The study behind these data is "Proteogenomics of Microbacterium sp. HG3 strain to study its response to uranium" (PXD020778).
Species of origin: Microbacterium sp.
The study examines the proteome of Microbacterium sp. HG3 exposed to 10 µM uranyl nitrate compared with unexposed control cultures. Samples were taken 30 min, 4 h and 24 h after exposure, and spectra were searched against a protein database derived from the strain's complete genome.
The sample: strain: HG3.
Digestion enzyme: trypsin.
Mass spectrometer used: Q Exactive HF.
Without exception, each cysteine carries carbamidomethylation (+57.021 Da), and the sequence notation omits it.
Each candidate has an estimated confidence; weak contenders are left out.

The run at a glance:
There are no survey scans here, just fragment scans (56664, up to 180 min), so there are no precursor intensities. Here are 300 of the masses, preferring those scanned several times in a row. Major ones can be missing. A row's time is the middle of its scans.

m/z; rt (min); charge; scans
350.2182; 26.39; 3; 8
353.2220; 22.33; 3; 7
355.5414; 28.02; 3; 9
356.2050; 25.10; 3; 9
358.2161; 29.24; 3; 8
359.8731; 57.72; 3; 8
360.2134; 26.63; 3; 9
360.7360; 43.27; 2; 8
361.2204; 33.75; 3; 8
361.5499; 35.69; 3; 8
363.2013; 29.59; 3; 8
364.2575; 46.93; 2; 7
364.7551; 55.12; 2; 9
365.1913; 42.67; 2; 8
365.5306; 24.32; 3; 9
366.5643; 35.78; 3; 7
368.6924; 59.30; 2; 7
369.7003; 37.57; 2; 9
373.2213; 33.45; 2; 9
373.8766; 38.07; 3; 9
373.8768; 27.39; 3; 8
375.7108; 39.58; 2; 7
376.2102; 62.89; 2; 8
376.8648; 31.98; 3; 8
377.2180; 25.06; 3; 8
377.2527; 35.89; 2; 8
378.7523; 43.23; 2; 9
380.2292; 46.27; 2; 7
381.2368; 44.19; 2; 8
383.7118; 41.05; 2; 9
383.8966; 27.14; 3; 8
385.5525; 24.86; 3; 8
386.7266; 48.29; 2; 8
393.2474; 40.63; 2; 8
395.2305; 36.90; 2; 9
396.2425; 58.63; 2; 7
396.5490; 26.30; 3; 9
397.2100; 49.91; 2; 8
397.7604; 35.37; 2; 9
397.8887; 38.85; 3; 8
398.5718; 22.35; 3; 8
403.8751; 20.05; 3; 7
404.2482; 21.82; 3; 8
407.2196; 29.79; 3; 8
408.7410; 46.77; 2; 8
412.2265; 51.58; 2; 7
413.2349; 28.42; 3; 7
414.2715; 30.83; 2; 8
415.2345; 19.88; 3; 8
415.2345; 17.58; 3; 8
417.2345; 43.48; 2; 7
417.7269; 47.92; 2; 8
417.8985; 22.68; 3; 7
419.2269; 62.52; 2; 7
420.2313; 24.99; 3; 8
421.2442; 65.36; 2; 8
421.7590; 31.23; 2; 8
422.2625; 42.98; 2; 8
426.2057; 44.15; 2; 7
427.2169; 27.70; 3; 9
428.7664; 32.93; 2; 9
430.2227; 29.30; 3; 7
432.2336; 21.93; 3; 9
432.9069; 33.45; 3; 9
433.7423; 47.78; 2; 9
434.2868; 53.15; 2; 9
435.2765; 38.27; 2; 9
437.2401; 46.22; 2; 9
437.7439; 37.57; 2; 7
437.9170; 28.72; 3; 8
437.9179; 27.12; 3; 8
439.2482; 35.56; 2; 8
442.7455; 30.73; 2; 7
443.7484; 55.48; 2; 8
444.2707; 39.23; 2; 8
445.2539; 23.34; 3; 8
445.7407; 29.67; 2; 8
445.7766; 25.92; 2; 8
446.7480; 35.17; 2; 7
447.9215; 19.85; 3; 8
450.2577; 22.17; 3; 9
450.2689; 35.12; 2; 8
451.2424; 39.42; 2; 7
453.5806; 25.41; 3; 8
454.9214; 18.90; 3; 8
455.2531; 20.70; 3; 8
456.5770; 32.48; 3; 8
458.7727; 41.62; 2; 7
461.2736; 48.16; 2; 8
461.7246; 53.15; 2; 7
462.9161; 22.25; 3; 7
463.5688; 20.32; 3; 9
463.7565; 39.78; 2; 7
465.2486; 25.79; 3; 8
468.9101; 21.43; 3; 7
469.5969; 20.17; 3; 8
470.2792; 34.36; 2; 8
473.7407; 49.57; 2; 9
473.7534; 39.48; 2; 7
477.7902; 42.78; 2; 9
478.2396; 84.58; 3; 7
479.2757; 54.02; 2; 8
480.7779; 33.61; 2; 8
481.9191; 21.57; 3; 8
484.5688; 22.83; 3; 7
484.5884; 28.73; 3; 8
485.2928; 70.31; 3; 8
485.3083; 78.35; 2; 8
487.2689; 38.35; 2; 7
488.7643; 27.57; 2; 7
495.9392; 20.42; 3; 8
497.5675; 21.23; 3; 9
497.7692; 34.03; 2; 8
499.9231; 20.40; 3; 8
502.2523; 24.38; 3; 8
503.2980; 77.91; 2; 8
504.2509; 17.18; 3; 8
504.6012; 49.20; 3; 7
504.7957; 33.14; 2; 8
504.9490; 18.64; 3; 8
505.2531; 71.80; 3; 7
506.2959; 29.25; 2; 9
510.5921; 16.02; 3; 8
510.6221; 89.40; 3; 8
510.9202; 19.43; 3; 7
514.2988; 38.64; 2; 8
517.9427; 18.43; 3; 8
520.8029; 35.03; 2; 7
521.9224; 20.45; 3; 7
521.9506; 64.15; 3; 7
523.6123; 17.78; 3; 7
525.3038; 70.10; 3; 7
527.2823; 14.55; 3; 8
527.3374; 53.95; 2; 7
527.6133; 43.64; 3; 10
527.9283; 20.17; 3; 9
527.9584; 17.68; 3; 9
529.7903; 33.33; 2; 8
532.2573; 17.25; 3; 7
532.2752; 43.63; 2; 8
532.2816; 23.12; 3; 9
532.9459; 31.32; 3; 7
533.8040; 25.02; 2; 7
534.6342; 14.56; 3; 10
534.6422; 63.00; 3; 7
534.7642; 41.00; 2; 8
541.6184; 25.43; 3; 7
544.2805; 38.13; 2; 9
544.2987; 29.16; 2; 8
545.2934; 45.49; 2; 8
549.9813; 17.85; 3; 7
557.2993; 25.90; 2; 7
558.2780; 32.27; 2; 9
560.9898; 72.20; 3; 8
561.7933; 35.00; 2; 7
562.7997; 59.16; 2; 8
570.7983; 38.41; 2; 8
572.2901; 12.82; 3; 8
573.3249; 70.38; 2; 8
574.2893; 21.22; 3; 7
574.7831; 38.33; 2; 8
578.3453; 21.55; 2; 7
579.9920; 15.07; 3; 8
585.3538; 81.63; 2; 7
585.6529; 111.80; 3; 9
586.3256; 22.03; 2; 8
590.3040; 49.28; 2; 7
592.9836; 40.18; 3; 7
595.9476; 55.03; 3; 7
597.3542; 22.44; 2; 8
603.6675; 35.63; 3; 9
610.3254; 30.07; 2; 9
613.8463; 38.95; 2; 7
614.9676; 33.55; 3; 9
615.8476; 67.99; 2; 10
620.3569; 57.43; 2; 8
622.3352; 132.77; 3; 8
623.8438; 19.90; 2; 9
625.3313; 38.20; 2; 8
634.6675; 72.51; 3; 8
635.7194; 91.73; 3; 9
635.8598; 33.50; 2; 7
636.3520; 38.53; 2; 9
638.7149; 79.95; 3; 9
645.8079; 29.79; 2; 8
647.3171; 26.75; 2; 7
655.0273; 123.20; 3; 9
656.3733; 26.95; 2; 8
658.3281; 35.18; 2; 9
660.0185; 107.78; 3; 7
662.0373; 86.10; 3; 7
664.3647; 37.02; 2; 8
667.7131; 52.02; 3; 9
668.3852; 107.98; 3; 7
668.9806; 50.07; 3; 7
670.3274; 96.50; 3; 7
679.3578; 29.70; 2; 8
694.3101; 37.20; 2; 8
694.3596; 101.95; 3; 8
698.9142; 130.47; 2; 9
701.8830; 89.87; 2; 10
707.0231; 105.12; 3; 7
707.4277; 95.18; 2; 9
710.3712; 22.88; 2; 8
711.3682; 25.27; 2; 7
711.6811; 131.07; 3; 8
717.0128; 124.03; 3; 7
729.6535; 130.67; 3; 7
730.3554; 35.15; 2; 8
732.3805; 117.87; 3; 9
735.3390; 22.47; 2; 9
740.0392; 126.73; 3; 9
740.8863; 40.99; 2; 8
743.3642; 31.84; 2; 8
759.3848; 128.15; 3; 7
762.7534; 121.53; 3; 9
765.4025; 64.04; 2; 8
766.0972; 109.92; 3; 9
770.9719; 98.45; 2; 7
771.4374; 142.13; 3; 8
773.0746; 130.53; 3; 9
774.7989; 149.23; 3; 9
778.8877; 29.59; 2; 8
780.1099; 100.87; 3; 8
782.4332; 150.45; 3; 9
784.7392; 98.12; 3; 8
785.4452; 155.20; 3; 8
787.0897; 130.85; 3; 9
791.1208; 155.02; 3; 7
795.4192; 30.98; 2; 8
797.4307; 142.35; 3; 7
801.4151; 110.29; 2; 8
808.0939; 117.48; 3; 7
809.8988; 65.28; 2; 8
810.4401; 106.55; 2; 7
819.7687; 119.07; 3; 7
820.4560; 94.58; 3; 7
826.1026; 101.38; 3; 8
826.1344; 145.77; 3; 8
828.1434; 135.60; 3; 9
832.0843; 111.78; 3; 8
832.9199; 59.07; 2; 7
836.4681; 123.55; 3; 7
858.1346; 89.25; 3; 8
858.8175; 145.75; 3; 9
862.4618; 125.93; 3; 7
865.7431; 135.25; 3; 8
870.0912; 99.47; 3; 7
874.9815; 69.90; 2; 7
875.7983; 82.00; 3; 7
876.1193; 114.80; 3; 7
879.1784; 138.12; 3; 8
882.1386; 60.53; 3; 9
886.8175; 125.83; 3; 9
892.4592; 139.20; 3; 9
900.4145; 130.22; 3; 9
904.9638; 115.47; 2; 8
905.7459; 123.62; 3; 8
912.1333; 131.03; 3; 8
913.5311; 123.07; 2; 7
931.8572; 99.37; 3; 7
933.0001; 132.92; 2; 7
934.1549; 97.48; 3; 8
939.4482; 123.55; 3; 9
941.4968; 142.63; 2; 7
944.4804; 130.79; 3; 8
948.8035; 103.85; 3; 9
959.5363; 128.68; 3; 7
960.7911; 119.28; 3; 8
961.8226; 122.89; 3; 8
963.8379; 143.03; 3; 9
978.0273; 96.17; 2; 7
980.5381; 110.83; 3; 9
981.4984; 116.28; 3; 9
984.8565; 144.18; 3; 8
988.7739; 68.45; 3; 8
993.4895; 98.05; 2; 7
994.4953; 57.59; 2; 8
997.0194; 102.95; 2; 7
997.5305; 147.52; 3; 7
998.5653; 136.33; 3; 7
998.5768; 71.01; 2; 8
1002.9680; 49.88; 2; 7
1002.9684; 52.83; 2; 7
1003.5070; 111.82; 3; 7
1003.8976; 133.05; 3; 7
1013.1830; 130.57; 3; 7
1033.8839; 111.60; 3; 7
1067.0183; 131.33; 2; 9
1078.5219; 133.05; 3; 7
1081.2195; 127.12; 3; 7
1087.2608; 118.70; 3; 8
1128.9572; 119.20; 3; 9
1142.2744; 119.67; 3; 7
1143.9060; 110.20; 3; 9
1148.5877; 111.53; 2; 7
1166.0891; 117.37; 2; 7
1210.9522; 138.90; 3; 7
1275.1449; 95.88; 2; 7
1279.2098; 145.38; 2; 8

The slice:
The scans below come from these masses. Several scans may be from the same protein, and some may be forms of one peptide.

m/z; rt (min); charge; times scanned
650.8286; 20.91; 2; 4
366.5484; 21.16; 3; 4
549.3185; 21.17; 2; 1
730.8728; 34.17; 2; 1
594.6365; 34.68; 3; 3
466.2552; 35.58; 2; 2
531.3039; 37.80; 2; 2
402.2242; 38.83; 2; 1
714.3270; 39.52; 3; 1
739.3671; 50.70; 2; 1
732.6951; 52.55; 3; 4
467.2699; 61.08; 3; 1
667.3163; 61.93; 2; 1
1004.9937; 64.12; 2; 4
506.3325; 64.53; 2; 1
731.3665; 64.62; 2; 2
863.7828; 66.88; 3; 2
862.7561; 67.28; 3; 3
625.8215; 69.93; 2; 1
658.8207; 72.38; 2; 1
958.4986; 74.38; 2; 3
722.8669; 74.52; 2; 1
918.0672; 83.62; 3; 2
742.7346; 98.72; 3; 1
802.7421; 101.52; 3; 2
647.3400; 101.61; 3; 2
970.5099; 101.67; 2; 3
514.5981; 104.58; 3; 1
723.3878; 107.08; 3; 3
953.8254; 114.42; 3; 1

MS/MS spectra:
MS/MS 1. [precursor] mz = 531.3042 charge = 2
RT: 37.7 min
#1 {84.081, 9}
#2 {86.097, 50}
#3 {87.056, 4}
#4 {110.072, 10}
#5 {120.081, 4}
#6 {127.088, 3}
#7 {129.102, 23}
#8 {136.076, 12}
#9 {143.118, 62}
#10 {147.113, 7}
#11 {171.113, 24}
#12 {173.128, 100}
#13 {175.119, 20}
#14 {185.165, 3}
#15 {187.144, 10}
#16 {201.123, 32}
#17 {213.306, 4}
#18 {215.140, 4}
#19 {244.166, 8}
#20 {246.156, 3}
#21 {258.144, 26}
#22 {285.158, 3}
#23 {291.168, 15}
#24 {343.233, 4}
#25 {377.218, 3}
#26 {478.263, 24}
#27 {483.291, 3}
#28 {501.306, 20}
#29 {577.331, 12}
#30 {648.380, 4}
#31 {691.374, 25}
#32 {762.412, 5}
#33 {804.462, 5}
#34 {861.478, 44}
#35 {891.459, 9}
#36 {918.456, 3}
ID: SLGLNVTTTR (fairly high)
Protein: Lrp/AsnC family transcriptional regulator (NMQ05_18085, A0ACD4B682, Microbacterium maritypicum)
Fragment assignments:
173.128: a2
86.097: imm. L/I
861.478: y8
201.123: b2
258.144: b3
691.374: y6
478.263: y4
175.119: y1
577.331: y5
804.462: y7
87.056: imm. N
285.158: int(GLN)
377.218: y3
Likely also present: AVENFPISGK (2+, m/z 531.28): y1 147.113, b2 171.113, y3 291.168, y5 501.306, y7 762.412, y8 891.459

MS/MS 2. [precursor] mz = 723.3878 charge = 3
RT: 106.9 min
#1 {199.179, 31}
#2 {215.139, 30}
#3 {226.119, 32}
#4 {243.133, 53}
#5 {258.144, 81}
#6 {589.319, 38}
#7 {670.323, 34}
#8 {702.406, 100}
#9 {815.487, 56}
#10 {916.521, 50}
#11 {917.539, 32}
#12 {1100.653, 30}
ID: SGLEGPQPSSQALTLLAELEK (fairly high)
Fragment assignments:
702.406: y6
258.144: b3
815.487: y7
243.133: int(LE)
589.319: y5
226.119: int(PQ)
215.139: int(LT)
1100.653: y10

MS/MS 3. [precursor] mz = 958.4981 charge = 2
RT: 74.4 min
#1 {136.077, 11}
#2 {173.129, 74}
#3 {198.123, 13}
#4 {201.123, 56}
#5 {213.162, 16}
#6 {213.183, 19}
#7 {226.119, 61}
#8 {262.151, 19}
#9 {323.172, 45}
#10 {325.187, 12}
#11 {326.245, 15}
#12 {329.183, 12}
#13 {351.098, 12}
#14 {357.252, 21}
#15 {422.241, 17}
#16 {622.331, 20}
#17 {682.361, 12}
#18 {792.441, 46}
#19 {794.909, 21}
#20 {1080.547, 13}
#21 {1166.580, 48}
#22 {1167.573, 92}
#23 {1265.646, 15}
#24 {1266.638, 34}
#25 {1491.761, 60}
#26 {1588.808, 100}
ID: SLQPPQVSTADAVFNVSR (fairly high)
Protein: Homoserine kinase (thrB, A0AAJ5V917, Microbacterium maritypicum)
Fragment assignments:
173.129: a2
201.123: b2
1166.580: y11
792.441: y7
323.172: int(QPP)
622.331: y5
262.151: y2
422.241: int(PPQV)
1265.646: y12
325.187: int(PQV)
329.183: b3

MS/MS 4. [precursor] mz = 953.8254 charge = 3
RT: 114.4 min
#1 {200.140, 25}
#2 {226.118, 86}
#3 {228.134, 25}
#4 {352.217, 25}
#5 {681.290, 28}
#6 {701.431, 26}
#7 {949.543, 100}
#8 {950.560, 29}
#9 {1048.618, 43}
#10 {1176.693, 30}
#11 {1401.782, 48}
ID: NLLDEM(+15.99)LGDPELTPQQVTFLQATIR picked at isotope +1 (fairly high)
Fragment assignments:
949.543: y8
226.118: int(PQ)
1401.782: y12
1048.618: y9
1176.693: y10
701.431: y6
228.134: b2
200.140: a2

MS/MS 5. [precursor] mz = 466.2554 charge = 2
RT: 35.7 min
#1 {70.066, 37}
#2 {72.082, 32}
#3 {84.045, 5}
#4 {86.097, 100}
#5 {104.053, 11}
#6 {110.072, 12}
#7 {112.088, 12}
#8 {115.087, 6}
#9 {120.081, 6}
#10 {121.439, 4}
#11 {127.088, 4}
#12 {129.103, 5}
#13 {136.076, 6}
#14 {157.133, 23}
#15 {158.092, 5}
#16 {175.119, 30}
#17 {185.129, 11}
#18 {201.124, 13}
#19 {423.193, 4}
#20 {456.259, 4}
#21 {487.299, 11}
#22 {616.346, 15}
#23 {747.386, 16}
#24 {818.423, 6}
ID: LAMEQALR (high)
Fragment assignments:
86.097: imm. L/I
175.119: y1
157.133: a2
747.386: y6
616.346: y5
112.088: imm. R-NH3
487.299: y4
185.129: b2
104.053: imm. M
818.423: y7
158.092: y1-NH3
84.045: imm. E-H2O

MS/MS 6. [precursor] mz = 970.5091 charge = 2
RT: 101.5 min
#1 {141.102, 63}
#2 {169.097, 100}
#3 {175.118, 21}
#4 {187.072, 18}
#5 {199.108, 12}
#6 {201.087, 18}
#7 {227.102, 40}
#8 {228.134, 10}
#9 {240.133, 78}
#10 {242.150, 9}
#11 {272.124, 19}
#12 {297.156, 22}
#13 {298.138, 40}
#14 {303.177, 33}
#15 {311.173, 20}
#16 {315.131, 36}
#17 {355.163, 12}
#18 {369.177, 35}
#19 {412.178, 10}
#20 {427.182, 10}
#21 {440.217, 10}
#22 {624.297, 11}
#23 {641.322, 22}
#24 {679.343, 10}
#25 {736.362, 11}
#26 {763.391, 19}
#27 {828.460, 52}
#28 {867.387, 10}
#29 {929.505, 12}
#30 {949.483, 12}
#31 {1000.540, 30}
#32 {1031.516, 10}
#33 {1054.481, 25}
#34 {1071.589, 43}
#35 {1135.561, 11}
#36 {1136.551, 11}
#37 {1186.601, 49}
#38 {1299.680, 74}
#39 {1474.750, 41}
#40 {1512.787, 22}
ID: DAQLNVLDAATPLLSDGAR (high)
Fragment assignments:
1299.680: y13
828.460: y8
1186.601: y12
1071.589: y11
315.131: b3
303.177: y3
1000.540: y10
641.322: b6
1512.787: y15
175.118: y1
187.072: b2
929.505: y9
624.297: b6-NH3

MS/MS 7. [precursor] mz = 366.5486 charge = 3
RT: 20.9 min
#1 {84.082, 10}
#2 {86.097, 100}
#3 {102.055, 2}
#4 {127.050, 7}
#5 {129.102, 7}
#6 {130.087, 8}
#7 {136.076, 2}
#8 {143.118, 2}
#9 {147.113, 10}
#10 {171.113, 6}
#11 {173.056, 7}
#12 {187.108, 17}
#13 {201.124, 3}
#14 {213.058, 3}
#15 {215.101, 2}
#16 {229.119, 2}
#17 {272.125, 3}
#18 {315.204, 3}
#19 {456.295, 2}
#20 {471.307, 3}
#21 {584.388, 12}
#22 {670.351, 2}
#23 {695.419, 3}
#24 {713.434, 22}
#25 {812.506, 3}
ID: LGDVELRPAK (high)
Protein: Protein GrpE (grpE, A0AAJ5VAQ6, Microbacterium maritypicum)
Fragment assignments:
86.097: imm. L/I
713.434: y6
187.108: int(DV-CO)
584.388: y5
84.082: imm. K-NH3
147.113: y1
130.087: y1-NH3
173.056: int(GD)
129.102: y1-H2O
171.113: b2
272.125: int(GDV)
812.506: y7
315.204: y3
695.419: y6-H2O
471.307: y4
201.124: y2-NH3
215.101: int(DV)
102.055: imm. E
143.118: a2
229.119: int(VE)

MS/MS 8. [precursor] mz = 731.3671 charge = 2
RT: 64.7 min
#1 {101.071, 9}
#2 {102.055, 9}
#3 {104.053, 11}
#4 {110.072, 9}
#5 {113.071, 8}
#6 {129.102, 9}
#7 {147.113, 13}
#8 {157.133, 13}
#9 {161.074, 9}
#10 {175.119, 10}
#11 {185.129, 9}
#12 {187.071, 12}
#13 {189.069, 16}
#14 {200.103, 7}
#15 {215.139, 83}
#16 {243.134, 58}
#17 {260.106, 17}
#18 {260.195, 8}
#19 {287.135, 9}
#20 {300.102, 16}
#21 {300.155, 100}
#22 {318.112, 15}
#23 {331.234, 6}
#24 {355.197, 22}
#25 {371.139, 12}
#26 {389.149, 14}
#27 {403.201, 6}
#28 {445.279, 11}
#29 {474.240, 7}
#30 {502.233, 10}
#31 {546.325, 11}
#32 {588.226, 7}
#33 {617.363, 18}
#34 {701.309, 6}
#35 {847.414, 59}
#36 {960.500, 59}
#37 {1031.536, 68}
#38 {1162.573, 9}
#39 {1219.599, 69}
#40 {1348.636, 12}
ID: IEGMALDDATNALK (high)
Fragment assignments:
300.155: b3
215.139: a2
1219.599: y12
1031.536: y10
847.414: y8
960.500: y9
243.134: b2
617.363: y6
260.106: int(GMA)
189.069: int(GM)
300.102: int(EGM-H2O)
318.112: int(EGM)
389.149: int(EGMA)
157.133: int(AL-CO)
147.113: y1
187.071: int(EG)
1348.636: y13
546.325: y5
104.053: imm. M
445.279: y4
502.233: b5
161.074: int(GM-CO)
129.102: y1-H2O
287.135: int(ATN)
1162.573: y11
185.129: int(AL)
102.055: imm. E
260.195: y2
474.240: a5
331.234: y3

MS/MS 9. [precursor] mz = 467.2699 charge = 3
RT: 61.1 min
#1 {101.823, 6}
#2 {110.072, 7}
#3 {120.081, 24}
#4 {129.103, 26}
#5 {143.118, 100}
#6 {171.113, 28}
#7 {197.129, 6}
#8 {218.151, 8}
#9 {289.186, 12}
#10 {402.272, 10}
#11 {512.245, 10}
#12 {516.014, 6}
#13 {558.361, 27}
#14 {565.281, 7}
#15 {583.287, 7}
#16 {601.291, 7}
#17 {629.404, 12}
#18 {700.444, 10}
ID: GLGSSGAAVAAGVLAAK (high)
Protein: Homoserine kinase (thrB, A0AAJ5V917, Microbacterium maritypicum)
Fragment assignments:
143.118: a2
171.113: b2
558.361: y6
129.103: y1-H2O
629.404: y7
289.186: y3
402.272: y4
700.444: y8
512.245: b7-H2O
218.151: y2
583.287: b8-H2O
601.291: b8

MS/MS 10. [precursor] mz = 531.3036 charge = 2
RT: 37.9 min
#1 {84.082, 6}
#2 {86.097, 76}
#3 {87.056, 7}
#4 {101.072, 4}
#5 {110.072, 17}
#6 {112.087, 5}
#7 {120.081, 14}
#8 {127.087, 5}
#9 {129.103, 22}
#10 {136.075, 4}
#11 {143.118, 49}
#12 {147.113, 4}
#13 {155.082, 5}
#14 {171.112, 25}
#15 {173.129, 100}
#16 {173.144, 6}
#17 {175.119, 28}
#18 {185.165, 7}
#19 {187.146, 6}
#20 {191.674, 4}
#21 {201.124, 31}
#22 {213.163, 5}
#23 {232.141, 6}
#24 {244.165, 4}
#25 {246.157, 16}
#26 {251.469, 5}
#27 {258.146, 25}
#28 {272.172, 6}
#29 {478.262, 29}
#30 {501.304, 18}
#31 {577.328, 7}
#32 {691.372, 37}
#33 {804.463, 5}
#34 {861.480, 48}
The same precursor as scan 1 and at about the same time. Shared peaks include that scan's b2, b3, y1, y4, y5, y6, y7 and y8.
ID: SLGLNVTTTR (high)
Protein: Lrp/AsnC family transcriptional regulator (NMQ05_18085, A0ACD4B682, Microbacterium maritypicum)
Fragment assignments:
173.129: a2
86.097: imm. L/I
143.118: int(LG-CO)
861.480: y8
691.372: y6
201.124: b2
478.262: y4
175.119: y1
171.112: int(LG)
258.146: b3
577.328: y5
87.056: imm. N
804.463: y7
112.087: imm. R-NH3

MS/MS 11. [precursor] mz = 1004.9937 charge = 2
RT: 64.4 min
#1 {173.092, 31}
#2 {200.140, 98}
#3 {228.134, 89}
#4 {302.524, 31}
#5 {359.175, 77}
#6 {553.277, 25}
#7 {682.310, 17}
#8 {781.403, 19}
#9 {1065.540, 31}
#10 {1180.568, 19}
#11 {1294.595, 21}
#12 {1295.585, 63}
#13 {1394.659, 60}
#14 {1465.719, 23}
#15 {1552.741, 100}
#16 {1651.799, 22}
ID: NLMVSAVNDGQVVEGGYTR (fairly high)
Fragment assignments:
1552.741: b16-H2O
200.140: a2
228.134: b2
359.175: b3
1065.540: y10
553.277: y5
1294.595: y12
1180.568: y11
682.310: y6

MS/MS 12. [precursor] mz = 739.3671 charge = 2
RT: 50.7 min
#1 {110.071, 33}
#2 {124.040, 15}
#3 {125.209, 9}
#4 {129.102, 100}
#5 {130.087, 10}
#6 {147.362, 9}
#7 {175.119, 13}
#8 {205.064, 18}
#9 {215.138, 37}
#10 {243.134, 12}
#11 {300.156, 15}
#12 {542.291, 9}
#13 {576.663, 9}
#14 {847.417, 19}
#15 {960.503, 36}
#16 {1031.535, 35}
Compared with scan 8, the neutral mass is about 16.00 Da heavier. Recurring here: that scan's b2, b3, y8, y9 and y10.
ID: IEGM(+15.99)ALDDATNALK (fairly high)
Fragment assignments:
129.102: y1-H2O
215.138: a2
960.503: y9
1031.535: y10
847.417: y8
205.064: int(GM(+15.99))
300.156: b3
243.134: b2
130.087: y1-NH3

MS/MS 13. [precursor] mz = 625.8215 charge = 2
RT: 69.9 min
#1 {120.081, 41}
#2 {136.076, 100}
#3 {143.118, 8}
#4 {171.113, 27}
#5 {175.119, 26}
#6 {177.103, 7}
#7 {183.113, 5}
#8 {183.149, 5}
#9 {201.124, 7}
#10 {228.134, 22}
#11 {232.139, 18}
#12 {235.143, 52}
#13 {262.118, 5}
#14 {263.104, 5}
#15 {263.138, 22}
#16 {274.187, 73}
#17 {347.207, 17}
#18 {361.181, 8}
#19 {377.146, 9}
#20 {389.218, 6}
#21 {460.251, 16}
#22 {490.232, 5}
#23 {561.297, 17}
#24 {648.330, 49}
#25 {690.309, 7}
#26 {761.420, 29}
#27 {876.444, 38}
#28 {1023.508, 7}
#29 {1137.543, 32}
ID: LGGFDLSTVEGR (high)
Protein: DNA primase (dnaG, A0ACD4BBE6, Microbacterium maritypicum)
Fragment assignments:
648.330: y6
120.081: imm. F
876.444: y8
1137.543: y11
761.420: y7
171.113: b2
175.119: y1
228.134: b3
232.139: y2
561.297: y5
460.251: y4
377.146: int(GGFD)
143.118: a2
361.181: y3
1023.508: y9
201.124: int(LS)
262.118: int(GGF)
183.113: int(LS-H2O)
490.232: b5
263.104: int(FD)

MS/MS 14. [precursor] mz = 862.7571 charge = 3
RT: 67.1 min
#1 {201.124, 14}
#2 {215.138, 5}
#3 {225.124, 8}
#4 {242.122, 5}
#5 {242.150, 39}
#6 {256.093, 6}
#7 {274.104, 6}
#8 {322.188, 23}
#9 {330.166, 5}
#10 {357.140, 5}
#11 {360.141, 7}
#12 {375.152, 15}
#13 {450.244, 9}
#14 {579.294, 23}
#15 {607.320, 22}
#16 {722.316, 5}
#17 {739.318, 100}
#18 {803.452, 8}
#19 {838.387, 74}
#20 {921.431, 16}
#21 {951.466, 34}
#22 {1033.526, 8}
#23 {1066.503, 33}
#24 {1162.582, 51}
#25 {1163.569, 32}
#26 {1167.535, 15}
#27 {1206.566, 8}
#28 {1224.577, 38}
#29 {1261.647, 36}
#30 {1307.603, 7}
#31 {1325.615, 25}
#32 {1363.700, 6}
ID: LQVEHPVTEEVTGTDLVCEQFR (high)
Fragment assignments:
739.318: y5
838.387: y6
1162.582: b10
242.150: b2
1224.577: y10
1261.647: b11
951.466: y7
1066.503: y8
1325.615: y11
322.188: y2
579.294: y4
607.320: b5
1167.535: y9
375.152: int(TGTD)
201.124: int(VT)
450.244: y3
803.452: b7
1206.566: b21 2+
225.124: b2-NH3
1033.526: b9
360.141: int(TEE)
1307.603: y11-H2O
256.093: int(GTD-H2O)
274.104: int(GTD)
330.166: int(VTE)

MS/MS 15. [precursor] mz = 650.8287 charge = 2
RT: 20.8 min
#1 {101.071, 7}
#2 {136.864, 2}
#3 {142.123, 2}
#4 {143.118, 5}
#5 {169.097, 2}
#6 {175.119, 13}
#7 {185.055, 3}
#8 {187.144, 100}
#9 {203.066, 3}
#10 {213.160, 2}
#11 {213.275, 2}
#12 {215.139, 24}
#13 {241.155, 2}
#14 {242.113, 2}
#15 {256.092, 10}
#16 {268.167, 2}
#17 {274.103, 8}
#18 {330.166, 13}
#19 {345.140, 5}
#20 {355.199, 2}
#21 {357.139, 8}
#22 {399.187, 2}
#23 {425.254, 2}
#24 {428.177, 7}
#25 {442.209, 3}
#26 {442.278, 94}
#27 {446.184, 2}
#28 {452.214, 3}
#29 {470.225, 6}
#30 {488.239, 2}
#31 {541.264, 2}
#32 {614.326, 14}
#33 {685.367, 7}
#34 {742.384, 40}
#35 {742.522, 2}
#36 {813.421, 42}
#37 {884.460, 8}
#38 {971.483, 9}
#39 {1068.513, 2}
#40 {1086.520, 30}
ID: TIDSAAGAGDPAVR (high)
Fragment assignments:
187.144: a2
442.278: y4
813.421: y9
742.384: y8
1086.520: y12
215.139: b2
614.326: y6
330.166: b3
175.119: y1
256.092: int(DSA-H2O)
971.483: y11
884.460: y10
274.103: int(DSA)
685.367: y7
470.225: b5-H2O
345.140: int(DSAA)
185.055: int(DS-H2O)
203.066: int(DS)
268.167: int(PAV)
399.187: b4-H2O
1068.513: y12-H2O
425.254: y4-NH3
488.239: b5
541.264: b6-H2O
169.097: int(PA)

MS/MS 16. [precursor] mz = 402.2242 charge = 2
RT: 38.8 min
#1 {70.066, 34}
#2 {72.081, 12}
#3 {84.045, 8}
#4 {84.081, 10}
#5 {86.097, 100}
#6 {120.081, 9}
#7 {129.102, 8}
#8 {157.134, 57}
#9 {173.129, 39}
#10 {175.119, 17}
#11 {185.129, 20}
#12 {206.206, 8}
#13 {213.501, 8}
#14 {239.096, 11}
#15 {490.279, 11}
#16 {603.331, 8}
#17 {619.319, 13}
ID: ALEAPFR (fairly high)
Protein: DNA primase (dnaG, A0ACD4BBE6, Microbacterium maritypicum)
Fragment assignments:
86.097: imm. L/I
157.134: a2
70.066: imm. P
185.129: b2
175.119: y1
619.319: y5
490.279: y4
120.081: imm. F
84.045: imm. E-H2O

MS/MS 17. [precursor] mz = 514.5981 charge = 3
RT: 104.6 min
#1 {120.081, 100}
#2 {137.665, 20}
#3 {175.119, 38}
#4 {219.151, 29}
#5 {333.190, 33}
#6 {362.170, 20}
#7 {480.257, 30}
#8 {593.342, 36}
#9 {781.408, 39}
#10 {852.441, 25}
ID: VFDTNLAGMLFSAR (high)
Protein: SDR family oxidoreductase (NMQ05_15120, A0ACD4B4K0, Microbacterium maritypicum)
Fragment assignments:
120.081: imm. F
781.408: y7
175.119: y1
593.342: y5
333.190: y3
480.257: y4
219.151: a2
852.441: y8
362.170: b3

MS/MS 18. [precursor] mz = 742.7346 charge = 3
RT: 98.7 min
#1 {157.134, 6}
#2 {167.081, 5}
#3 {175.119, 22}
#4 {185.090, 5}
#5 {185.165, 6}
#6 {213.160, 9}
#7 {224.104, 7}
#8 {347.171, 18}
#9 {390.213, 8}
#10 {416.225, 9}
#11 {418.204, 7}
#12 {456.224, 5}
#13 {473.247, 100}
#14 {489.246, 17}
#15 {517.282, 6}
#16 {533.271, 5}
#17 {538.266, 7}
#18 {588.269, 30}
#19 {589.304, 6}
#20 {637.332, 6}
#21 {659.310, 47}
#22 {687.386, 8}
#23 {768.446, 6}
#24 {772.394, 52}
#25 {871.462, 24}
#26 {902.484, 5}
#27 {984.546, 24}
ID: AAGFAAVVSGAGPSVLVLADGPGSR (high)
Protein: Homoserine kinase (thrB, A0AAJ5V917, Microbacterium maritypicum)
Fragment assignments:
473.247: y5
772.394: y8
659.310: y7
588.269: y6
984.546: y10
871.462: y9
175.119: y1
347.171: b4
489.246: b6
213.160: int(VL)
416.225: y4
687.386: b8
390.213: a5
418.204: b5
185.165: int(VL-CO)
902.484: b11
167.081: int(PS-H2O)
456.224: y5-NH3
185.090: int(PS)

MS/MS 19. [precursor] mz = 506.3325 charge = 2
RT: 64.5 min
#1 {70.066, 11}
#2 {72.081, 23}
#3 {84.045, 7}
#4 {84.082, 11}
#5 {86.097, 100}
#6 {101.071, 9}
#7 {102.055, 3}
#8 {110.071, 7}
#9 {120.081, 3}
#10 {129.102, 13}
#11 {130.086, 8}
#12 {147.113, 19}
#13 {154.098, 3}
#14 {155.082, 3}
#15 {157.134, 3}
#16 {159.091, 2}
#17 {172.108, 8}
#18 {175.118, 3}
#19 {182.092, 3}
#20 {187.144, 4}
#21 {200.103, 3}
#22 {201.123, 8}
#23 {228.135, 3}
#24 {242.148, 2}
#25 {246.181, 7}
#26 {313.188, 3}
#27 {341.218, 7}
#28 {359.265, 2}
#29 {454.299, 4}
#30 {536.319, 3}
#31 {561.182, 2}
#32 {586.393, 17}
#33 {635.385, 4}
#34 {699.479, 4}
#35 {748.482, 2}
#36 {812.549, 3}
ID: QALLGAVLVK (high)
Protein: TetR/AcrR family transcriptional regulator (PWF71_08545, A0AAJ5VEG4, Microbacterium maritypicum)
Fragment assignments:
86.097: imm. L/I
72.081: imm. V
147.113: y1
586.393: y6
129.102: y1-H2O
84.082: imm. K-NH3
101.071: a1
130.086: y1-NH3
172.108: a2
84.045: imm. Q-NH3
341.218: int(LGAV)
246.181: y2
635.385: b7-H2O
699.479: y7
182.092: b2-H2O
228.135: int(GAV)
313.188: b3
536.319: b6-H2O
200.103: b2
242.148: int(LGA)
359.265: y3

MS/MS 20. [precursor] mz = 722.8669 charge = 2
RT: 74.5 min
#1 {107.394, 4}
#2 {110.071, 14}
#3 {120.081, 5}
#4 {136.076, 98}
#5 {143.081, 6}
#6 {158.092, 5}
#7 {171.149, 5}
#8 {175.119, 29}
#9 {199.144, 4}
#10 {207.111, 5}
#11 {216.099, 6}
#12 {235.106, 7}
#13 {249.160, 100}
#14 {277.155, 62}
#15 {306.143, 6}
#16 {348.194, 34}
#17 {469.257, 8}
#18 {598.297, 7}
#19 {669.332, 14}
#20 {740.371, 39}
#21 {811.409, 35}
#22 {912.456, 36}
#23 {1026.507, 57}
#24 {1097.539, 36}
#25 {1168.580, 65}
ID: LYAANTAAAEFFR (high)
Protein: DNA primase (dnaG, A0ACD4BBE6, Microbacterium maritypicum)
Fragment assignments:
249.160: a2
136.076: imm. Y
1168.580: y11
277.155: b2
1026.507: y9
740.371: y6
1097.539: y10
912.456: y8
811.409: y7
348.194: b3
175.119: y1
669.332: y5
469.257: y3
235.106: int(YA)
598.297: y4
306.143: int(YAA)
216.099: int(NT)
143.081: int(AA)
207.111: int(YA-CO)
158.092: y1-NH3
120.081: imm. F

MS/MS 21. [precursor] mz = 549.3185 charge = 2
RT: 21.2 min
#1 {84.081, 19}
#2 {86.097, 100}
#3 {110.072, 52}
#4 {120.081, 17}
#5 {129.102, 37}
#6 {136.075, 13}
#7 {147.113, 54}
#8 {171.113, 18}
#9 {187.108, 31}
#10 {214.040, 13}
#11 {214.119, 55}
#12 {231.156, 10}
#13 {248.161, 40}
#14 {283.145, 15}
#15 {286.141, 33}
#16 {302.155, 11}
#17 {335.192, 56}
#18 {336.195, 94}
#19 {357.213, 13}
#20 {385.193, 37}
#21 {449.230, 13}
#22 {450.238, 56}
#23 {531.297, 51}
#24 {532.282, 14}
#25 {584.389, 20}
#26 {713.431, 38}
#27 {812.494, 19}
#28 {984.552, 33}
Same neutral mass as scan 7, in a different charge state and at about the same time. Shared peaks include scan 7's b2, y1, y5, y6 and y7.
ID: LGDVELRPAK (high)
Protein: Protein GrpE (grpE, A0AAJ5VAQ6, Microbacterium maritypicum)
Fragment assignments:
86.097: imm. L/I
147.113: y1
713.431: y6
129.102: y1-H2O
984.552: y9
286.141: b3
584.389: y5
84.081: imm. K-NH3
812.494: y7
171.113: b2
357.213: y6 2+

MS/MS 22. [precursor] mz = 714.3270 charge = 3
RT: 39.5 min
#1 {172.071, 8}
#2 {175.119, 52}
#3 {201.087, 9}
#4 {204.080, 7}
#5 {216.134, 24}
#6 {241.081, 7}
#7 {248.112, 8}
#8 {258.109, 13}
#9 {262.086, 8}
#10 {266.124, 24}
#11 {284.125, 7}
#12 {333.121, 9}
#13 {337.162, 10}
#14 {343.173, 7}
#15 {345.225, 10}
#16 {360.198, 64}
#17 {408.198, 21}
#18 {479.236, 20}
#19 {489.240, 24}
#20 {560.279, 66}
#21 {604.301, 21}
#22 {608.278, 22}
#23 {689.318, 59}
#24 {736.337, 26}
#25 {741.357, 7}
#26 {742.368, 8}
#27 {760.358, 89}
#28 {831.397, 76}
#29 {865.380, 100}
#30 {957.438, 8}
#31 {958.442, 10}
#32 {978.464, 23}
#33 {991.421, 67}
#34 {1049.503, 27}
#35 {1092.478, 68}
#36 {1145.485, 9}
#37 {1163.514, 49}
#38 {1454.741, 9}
ID: GAHAAAEQELATCAAEAEGQR (high)
Fragment assignments:
865.380: b9
760.358: y7
831.397: y8
1092.478: y10
991.421: y9
560.279: y5
360.198: y3
689.318: y6
175.119: y1
1163.514: y11
1049.503: b11
736.337: b8
489.240: y4
266.124: b3
978.464: b10
608.278: b7
408.198: b5
479.236: b6
258.109: int(EQ)
337.162: b4
333.121: int(ATC)
201.087: int(AE)
248.112: b3-H2O
262.086: int(TC)
343.173: y3-NH3

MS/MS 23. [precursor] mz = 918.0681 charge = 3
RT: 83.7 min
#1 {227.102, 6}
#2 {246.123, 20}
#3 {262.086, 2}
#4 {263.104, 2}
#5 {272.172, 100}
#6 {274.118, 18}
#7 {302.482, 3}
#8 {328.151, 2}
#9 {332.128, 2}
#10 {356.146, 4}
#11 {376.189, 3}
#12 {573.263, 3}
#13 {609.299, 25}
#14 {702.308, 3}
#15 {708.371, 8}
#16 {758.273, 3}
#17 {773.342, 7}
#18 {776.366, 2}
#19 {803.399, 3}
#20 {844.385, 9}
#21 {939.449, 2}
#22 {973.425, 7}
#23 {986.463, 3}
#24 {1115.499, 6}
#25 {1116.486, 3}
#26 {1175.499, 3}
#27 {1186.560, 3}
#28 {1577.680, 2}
ID: SWSDYGSLTHQSLDAMEAAEDADPR (fairly high)
Fragment assignments:
272.172: y2
246.123: a2
274.118: b2
844.385: y8
773.342: y7
973.425: y9
573.263: y5
702.308: y6
1175.499: y11
1116.486: b10-H2O
1577.680: b14
332.128: int(AME)

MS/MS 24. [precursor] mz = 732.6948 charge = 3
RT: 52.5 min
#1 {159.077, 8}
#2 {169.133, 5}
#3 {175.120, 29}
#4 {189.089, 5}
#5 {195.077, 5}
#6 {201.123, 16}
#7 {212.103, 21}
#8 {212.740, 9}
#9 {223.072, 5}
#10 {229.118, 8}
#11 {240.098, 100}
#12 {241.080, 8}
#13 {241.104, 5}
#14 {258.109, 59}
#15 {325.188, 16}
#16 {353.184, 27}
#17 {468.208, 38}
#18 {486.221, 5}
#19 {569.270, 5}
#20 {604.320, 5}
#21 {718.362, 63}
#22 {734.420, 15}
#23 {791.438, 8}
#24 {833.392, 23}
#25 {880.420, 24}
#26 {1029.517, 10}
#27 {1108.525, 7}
ID: EQIDIGPEREPVDGGPAFNR (fairly high)
Fragment assignments:
240.098: b2-H2O
718.362: y7
258.109: b2
468.208: b4-H2O
175.120: y1
353.184: b3-H2O
833.392: y8
212.103: int(GGP)
201.123: int(ID-CO)
1029.517: y10
229.118: int(ID)
241.080: b2-NH3
486.221: b4
604.320: y5

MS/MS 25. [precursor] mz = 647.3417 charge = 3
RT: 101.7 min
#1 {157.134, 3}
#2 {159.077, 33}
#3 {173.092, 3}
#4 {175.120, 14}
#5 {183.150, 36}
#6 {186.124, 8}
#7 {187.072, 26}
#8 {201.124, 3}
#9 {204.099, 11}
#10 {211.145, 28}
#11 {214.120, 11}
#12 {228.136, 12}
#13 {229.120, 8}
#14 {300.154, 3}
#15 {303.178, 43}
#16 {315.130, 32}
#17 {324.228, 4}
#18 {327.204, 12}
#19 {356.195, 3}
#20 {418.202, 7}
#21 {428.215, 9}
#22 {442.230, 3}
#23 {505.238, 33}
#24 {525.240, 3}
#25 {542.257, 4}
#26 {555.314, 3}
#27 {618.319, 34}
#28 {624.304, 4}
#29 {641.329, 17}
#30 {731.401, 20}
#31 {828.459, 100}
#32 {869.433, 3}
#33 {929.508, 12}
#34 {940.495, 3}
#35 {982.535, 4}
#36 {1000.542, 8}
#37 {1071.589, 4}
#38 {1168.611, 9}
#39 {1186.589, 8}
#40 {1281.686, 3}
Same neutral mass as scan 6, in a different charge state and at about the same time. The peaks in common include scan 6's b3, b6, y1, y3, y8, y9, y10 and y11.
ID: DAQLNVLDAATPLLSDGAR (high)
Fragment assignments:
828.459: y8
303.178: y3
183.150: int(PL-CO)
618.319: y6
159.077: a2
505.238: y5
315.130: b3
211.145: int(PL)
187.072: b2
731.401: y7
641.329: b6
175.120: y1
929.508: y9
228.136: int(LN)
327.204: int(LNV)
214.120: int(NV)
1168.611: y12-H2O
428.215: b4
186.124: int(NV-CO)
229.120: int(LD)
1000.542: y10
418.202: y4
1071.589: y11
542.257: b5
982.535: y10-H2O
624.304: b6-NH3
324.228: int(PLL)
201.124: int(LS)
1281.686: y13-H2O
300.154: int(LDA)
869.433: b8
442.230: int(NVLD)
356.195: int(QLN)
173.092: int(AT)

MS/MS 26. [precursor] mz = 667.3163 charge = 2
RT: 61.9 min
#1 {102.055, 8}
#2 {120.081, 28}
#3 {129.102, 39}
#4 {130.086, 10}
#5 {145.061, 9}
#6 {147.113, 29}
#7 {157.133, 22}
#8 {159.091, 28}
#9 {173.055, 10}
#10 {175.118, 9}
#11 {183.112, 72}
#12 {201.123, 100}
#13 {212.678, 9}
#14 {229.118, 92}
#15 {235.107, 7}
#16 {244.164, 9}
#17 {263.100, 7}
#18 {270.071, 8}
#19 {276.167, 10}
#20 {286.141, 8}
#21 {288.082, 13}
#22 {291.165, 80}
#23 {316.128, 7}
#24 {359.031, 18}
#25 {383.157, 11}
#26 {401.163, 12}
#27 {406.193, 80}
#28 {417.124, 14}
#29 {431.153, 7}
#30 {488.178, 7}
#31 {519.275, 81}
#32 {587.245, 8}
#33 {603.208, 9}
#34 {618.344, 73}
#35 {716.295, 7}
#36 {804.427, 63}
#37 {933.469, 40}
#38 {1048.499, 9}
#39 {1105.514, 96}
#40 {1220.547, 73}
ID: LDGDEWVIDGSK (high)
Protein: Acyl-CoA dehydrogenase family protein (PWF71_08530, A0AAJ5VE78, Microbacterium maritypicum)
Fragment assignments:
201.123: a2
1105.514: y10
229.118: b2
519.275: y5
406.193: y4
291.165: y3
1220.547: y11
618.344: y6
804.427: y7
933.469: y8
129.102: y1-H2O
147.113: y1
159.091: imm. W
417.124: int(DGDE)
288.082: int(DGD)
401.163: b4
383.157: b4-H2O
130.086: y1-NH3
173.055: int(DG)
1048.499: y9
145.061: int(GS)
102.055: imm. E
286.141: b3
716.295: b6
431.153: int(DEW)
316.128: int(EW)
488.178: int(GDEW)

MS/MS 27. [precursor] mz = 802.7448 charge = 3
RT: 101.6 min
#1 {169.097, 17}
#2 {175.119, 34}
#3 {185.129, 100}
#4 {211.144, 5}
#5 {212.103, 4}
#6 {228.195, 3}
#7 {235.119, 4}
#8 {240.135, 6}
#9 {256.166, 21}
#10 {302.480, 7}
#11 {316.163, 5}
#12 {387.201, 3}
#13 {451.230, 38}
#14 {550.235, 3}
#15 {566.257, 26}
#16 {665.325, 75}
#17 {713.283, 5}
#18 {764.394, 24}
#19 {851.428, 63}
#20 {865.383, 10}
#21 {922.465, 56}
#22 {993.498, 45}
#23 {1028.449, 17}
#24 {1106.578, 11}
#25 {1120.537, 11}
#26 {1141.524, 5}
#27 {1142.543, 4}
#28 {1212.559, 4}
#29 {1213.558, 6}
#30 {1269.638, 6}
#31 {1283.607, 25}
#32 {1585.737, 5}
ID: not identified

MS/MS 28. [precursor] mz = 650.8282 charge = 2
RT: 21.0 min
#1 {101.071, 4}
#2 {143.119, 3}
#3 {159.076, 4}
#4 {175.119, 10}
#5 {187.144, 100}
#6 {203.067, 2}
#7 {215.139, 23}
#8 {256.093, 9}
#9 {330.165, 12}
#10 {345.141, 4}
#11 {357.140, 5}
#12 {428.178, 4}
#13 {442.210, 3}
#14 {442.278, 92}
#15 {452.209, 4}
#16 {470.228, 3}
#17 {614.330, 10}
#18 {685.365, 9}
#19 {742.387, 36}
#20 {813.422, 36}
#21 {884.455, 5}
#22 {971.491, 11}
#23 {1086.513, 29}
Same precursor as scan 15 and at about the same time. Shared peaks include scan 15's y4, y6, y7, y8, y9, y10, y11 and y12.
ID: TIDSAAGAGDPAVR (high)
Fragment assignments:
187.144: a2
442.278: y4
742.387: y8
813.422: y9
1086.513: y12
215.139: b2
330.165: b3
971.491: y11
175.119: y1
614.330: y6
685.365: y7
884.455: y10
345.141: int(DSAA)
159.076: int(SA)
470.228: b5-H2O
203.067: int(DS)

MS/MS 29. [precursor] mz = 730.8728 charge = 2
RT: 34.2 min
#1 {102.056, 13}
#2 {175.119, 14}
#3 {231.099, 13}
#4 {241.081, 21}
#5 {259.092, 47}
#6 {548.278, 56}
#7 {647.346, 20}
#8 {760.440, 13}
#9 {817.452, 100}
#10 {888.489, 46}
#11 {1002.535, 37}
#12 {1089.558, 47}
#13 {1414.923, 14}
ID: EELSNAGLVSTGQR (high)
Protein: DNA primase (dnaG, A0ACD4BBE6, Microbacterium maritypicum)
Fragment assignments:
817.452: y8
548.278: y5
1089.558: y11
259.092: b2
888.489: y9
1002.535: y10
241.081: b2-H2O
647.346: y6
175.119: y1
760.440: y7
102.056: a1
231.099: a2

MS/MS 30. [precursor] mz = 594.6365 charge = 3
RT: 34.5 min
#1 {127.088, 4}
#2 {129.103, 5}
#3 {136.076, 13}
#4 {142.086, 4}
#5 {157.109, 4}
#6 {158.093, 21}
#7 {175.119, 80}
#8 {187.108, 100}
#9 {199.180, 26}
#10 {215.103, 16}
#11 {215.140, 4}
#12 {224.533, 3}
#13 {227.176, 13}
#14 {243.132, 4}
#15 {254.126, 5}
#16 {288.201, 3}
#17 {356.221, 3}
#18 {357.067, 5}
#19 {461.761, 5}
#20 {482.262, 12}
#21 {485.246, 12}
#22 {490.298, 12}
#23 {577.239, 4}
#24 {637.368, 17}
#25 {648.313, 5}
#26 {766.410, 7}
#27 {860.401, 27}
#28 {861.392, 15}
ID: DVNRYPDREFTTLR (high)
Fragment assignments:
187.108: a2
175.119: y1
860.401: b7
158.093: y1-NH3
637.368: y5
215.103: b2
136.076: imm. Y
490.298: y4
485.246: b4
766.410: y6
648.313: b5
461.761: y7 2+
157.109: y1-H2O
215.140: int(TL)
288.201: y2

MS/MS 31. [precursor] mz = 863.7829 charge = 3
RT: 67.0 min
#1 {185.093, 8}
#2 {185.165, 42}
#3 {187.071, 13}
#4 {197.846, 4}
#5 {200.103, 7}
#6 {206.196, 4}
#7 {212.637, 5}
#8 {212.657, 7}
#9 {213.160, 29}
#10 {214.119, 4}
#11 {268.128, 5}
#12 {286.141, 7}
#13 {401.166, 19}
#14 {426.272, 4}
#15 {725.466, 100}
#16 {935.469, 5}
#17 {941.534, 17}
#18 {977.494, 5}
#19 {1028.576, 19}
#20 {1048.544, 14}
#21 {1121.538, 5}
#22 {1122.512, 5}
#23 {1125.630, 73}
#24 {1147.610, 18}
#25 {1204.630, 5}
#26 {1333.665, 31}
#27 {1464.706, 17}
ID: VIAQIEGHEAVGEMPSTDPQLIVR (fairly high)
Fragment assignments:
725.466: y6
1125.630: y10
185.165: a2
1333.665: b13
213.160: b2
1028.576: y9
401.166: int(PSTD)
1147.610: b11
1464.706: b14
941.534: y8
1048.544: b10
187.071: int(EG)
185.093: int(PS)
286.141: int(VGE)
200.103: int(AQ)
977.494: b9
268.128: int(VGE-H2O)
1204.630: b12
426.272: int(IAQI)

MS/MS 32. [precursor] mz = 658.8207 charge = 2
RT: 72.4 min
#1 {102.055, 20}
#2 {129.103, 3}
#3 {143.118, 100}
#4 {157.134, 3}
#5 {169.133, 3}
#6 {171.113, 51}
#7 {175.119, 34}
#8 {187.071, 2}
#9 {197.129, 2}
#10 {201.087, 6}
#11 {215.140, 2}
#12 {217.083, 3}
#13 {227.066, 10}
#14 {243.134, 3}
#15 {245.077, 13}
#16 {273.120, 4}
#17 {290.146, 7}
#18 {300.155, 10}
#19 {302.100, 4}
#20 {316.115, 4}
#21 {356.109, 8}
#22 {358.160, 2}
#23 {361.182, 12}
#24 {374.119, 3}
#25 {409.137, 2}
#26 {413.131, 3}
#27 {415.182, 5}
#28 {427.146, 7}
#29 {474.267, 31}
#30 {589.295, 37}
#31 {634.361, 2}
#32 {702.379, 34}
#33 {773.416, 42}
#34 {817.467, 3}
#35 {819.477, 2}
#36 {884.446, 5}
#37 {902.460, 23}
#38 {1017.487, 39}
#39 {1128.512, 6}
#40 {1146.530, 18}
ID: GLEDEALDLADR (high)
Fragment assignments:
143.118: a2
171.113: b2
773.416: y7
1017.487: y9
589.295: y5
702.379: y6
175.119: y1
474.267: y4
902.460: y8
102.055: imm. E
1146.530: y10
245.077: int(ED)
361.182: y3
300.155: b3
227.066: int(ED-H2O)
356.109: int(EDE-H2O)
290.146: y2
1128.512: y10-H2O
201.087: int(EA)
884.446: y8-H2O
415.182: b4
316.115: int(DEA)
273.120: y2-NH3
374.119: int(EDE)
217.083: int(ED-CO)
243.134: int(LE)
215.140: int(LE-CO)
358.160: int(LED)
187.071: int(AD)

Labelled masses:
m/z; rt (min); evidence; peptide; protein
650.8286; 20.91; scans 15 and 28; TIDSAAGAGDPAVR; -
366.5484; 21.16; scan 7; LGDVELRPAK; grpE
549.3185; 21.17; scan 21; LGDVELRPAK; grpE
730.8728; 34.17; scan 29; EELSNAGLVSTGQR; dnaG
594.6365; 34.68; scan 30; DVNRYPDREFTTLR; -
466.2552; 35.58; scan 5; LAMEQALR; -
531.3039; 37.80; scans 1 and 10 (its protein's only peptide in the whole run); SLGLNVTTTR; Lrp/AsnC family transcriptional regulator (A0ACD4B682) (rests on one peptide)
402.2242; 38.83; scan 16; ALEAPFR; dnaG
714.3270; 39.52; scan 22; GAHAAAEQELATCAAEAEGQR; -
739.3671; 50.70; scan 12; IEGM(+15.99)ALDDATNALK; -
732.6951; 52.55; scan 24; EQIDIGPEREPVDGGPAFNR; -
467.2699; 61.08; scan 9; GLGSSGAAVAAGVLAAK; thrB
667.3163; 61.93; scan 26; LDGDEWVIDGSK; Acyl-CoA dehydrogenase family protein (A0AAJ5VE78)
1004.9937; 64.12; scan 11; NLMVSAVNDGQVVEGGYTR; -
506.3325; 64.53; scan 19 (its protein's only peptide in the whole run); QALLGAVLVK; TetR/AcrR family transcriptional regulator (A0AAJ5VEG4) (rests on one peptide)
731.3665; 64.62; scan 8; IEGMALDDATNALK; -
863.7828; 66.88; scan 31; VIAQIEGHEAVGEMPSTDPQLIVR; -
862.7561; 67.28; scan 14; LQVEHPVTEEVTGTDLVCEQFR; -
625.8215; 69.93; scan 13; LGGFDLSTVEGR; dnaG
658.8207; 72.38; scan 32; GLEDEALDLADR; -
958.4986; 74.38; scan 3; SLQPPQVSTADAVFNVSR; thrB
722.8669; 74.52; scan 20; LYAANTAAAEFFR; dnaG
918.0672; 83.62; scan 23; SWSDYGSLTHQSLDAMEAAEDADPR; -
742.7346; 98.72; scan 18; AAGFAAVVSGAGPSVLVLADGPGSR; thrB
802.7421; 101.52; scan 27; unlabelled; -
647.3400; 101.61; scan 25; DAQLNVLDAATPLLSDGAR; -
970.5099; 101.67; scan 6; DAQLNVLDAATPLLSDGAR; -
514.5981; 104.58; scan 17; VFDTNLAGMLFSAR; SDR family oxidoreductase (A0ACD4B4K0)
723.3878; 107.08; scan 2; SGLEGPQPSSQALTLLAELEK; -
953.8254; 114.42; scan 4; NLLDEM(+15.99)LGDPELTPQQVTFLQATIR picked at isotope +1; -

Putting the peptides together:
- Scans 3, 9 and 18: 3 peptides of Homoserine kinase (thrB, A0AAJ5V917, Microbacterium maritypicum). These scans cover residues 107-123, 198-215 and 259-283 of its 320 residues.
- Scans 13, 16, 20 and 29: 4 peptides of DNA primase (dnaG, A0ACD4BBE6, Microbacterium maritypicum). These scans cover residues 114-126, 178-191, 381-392 and 502-508 of its 619 residues.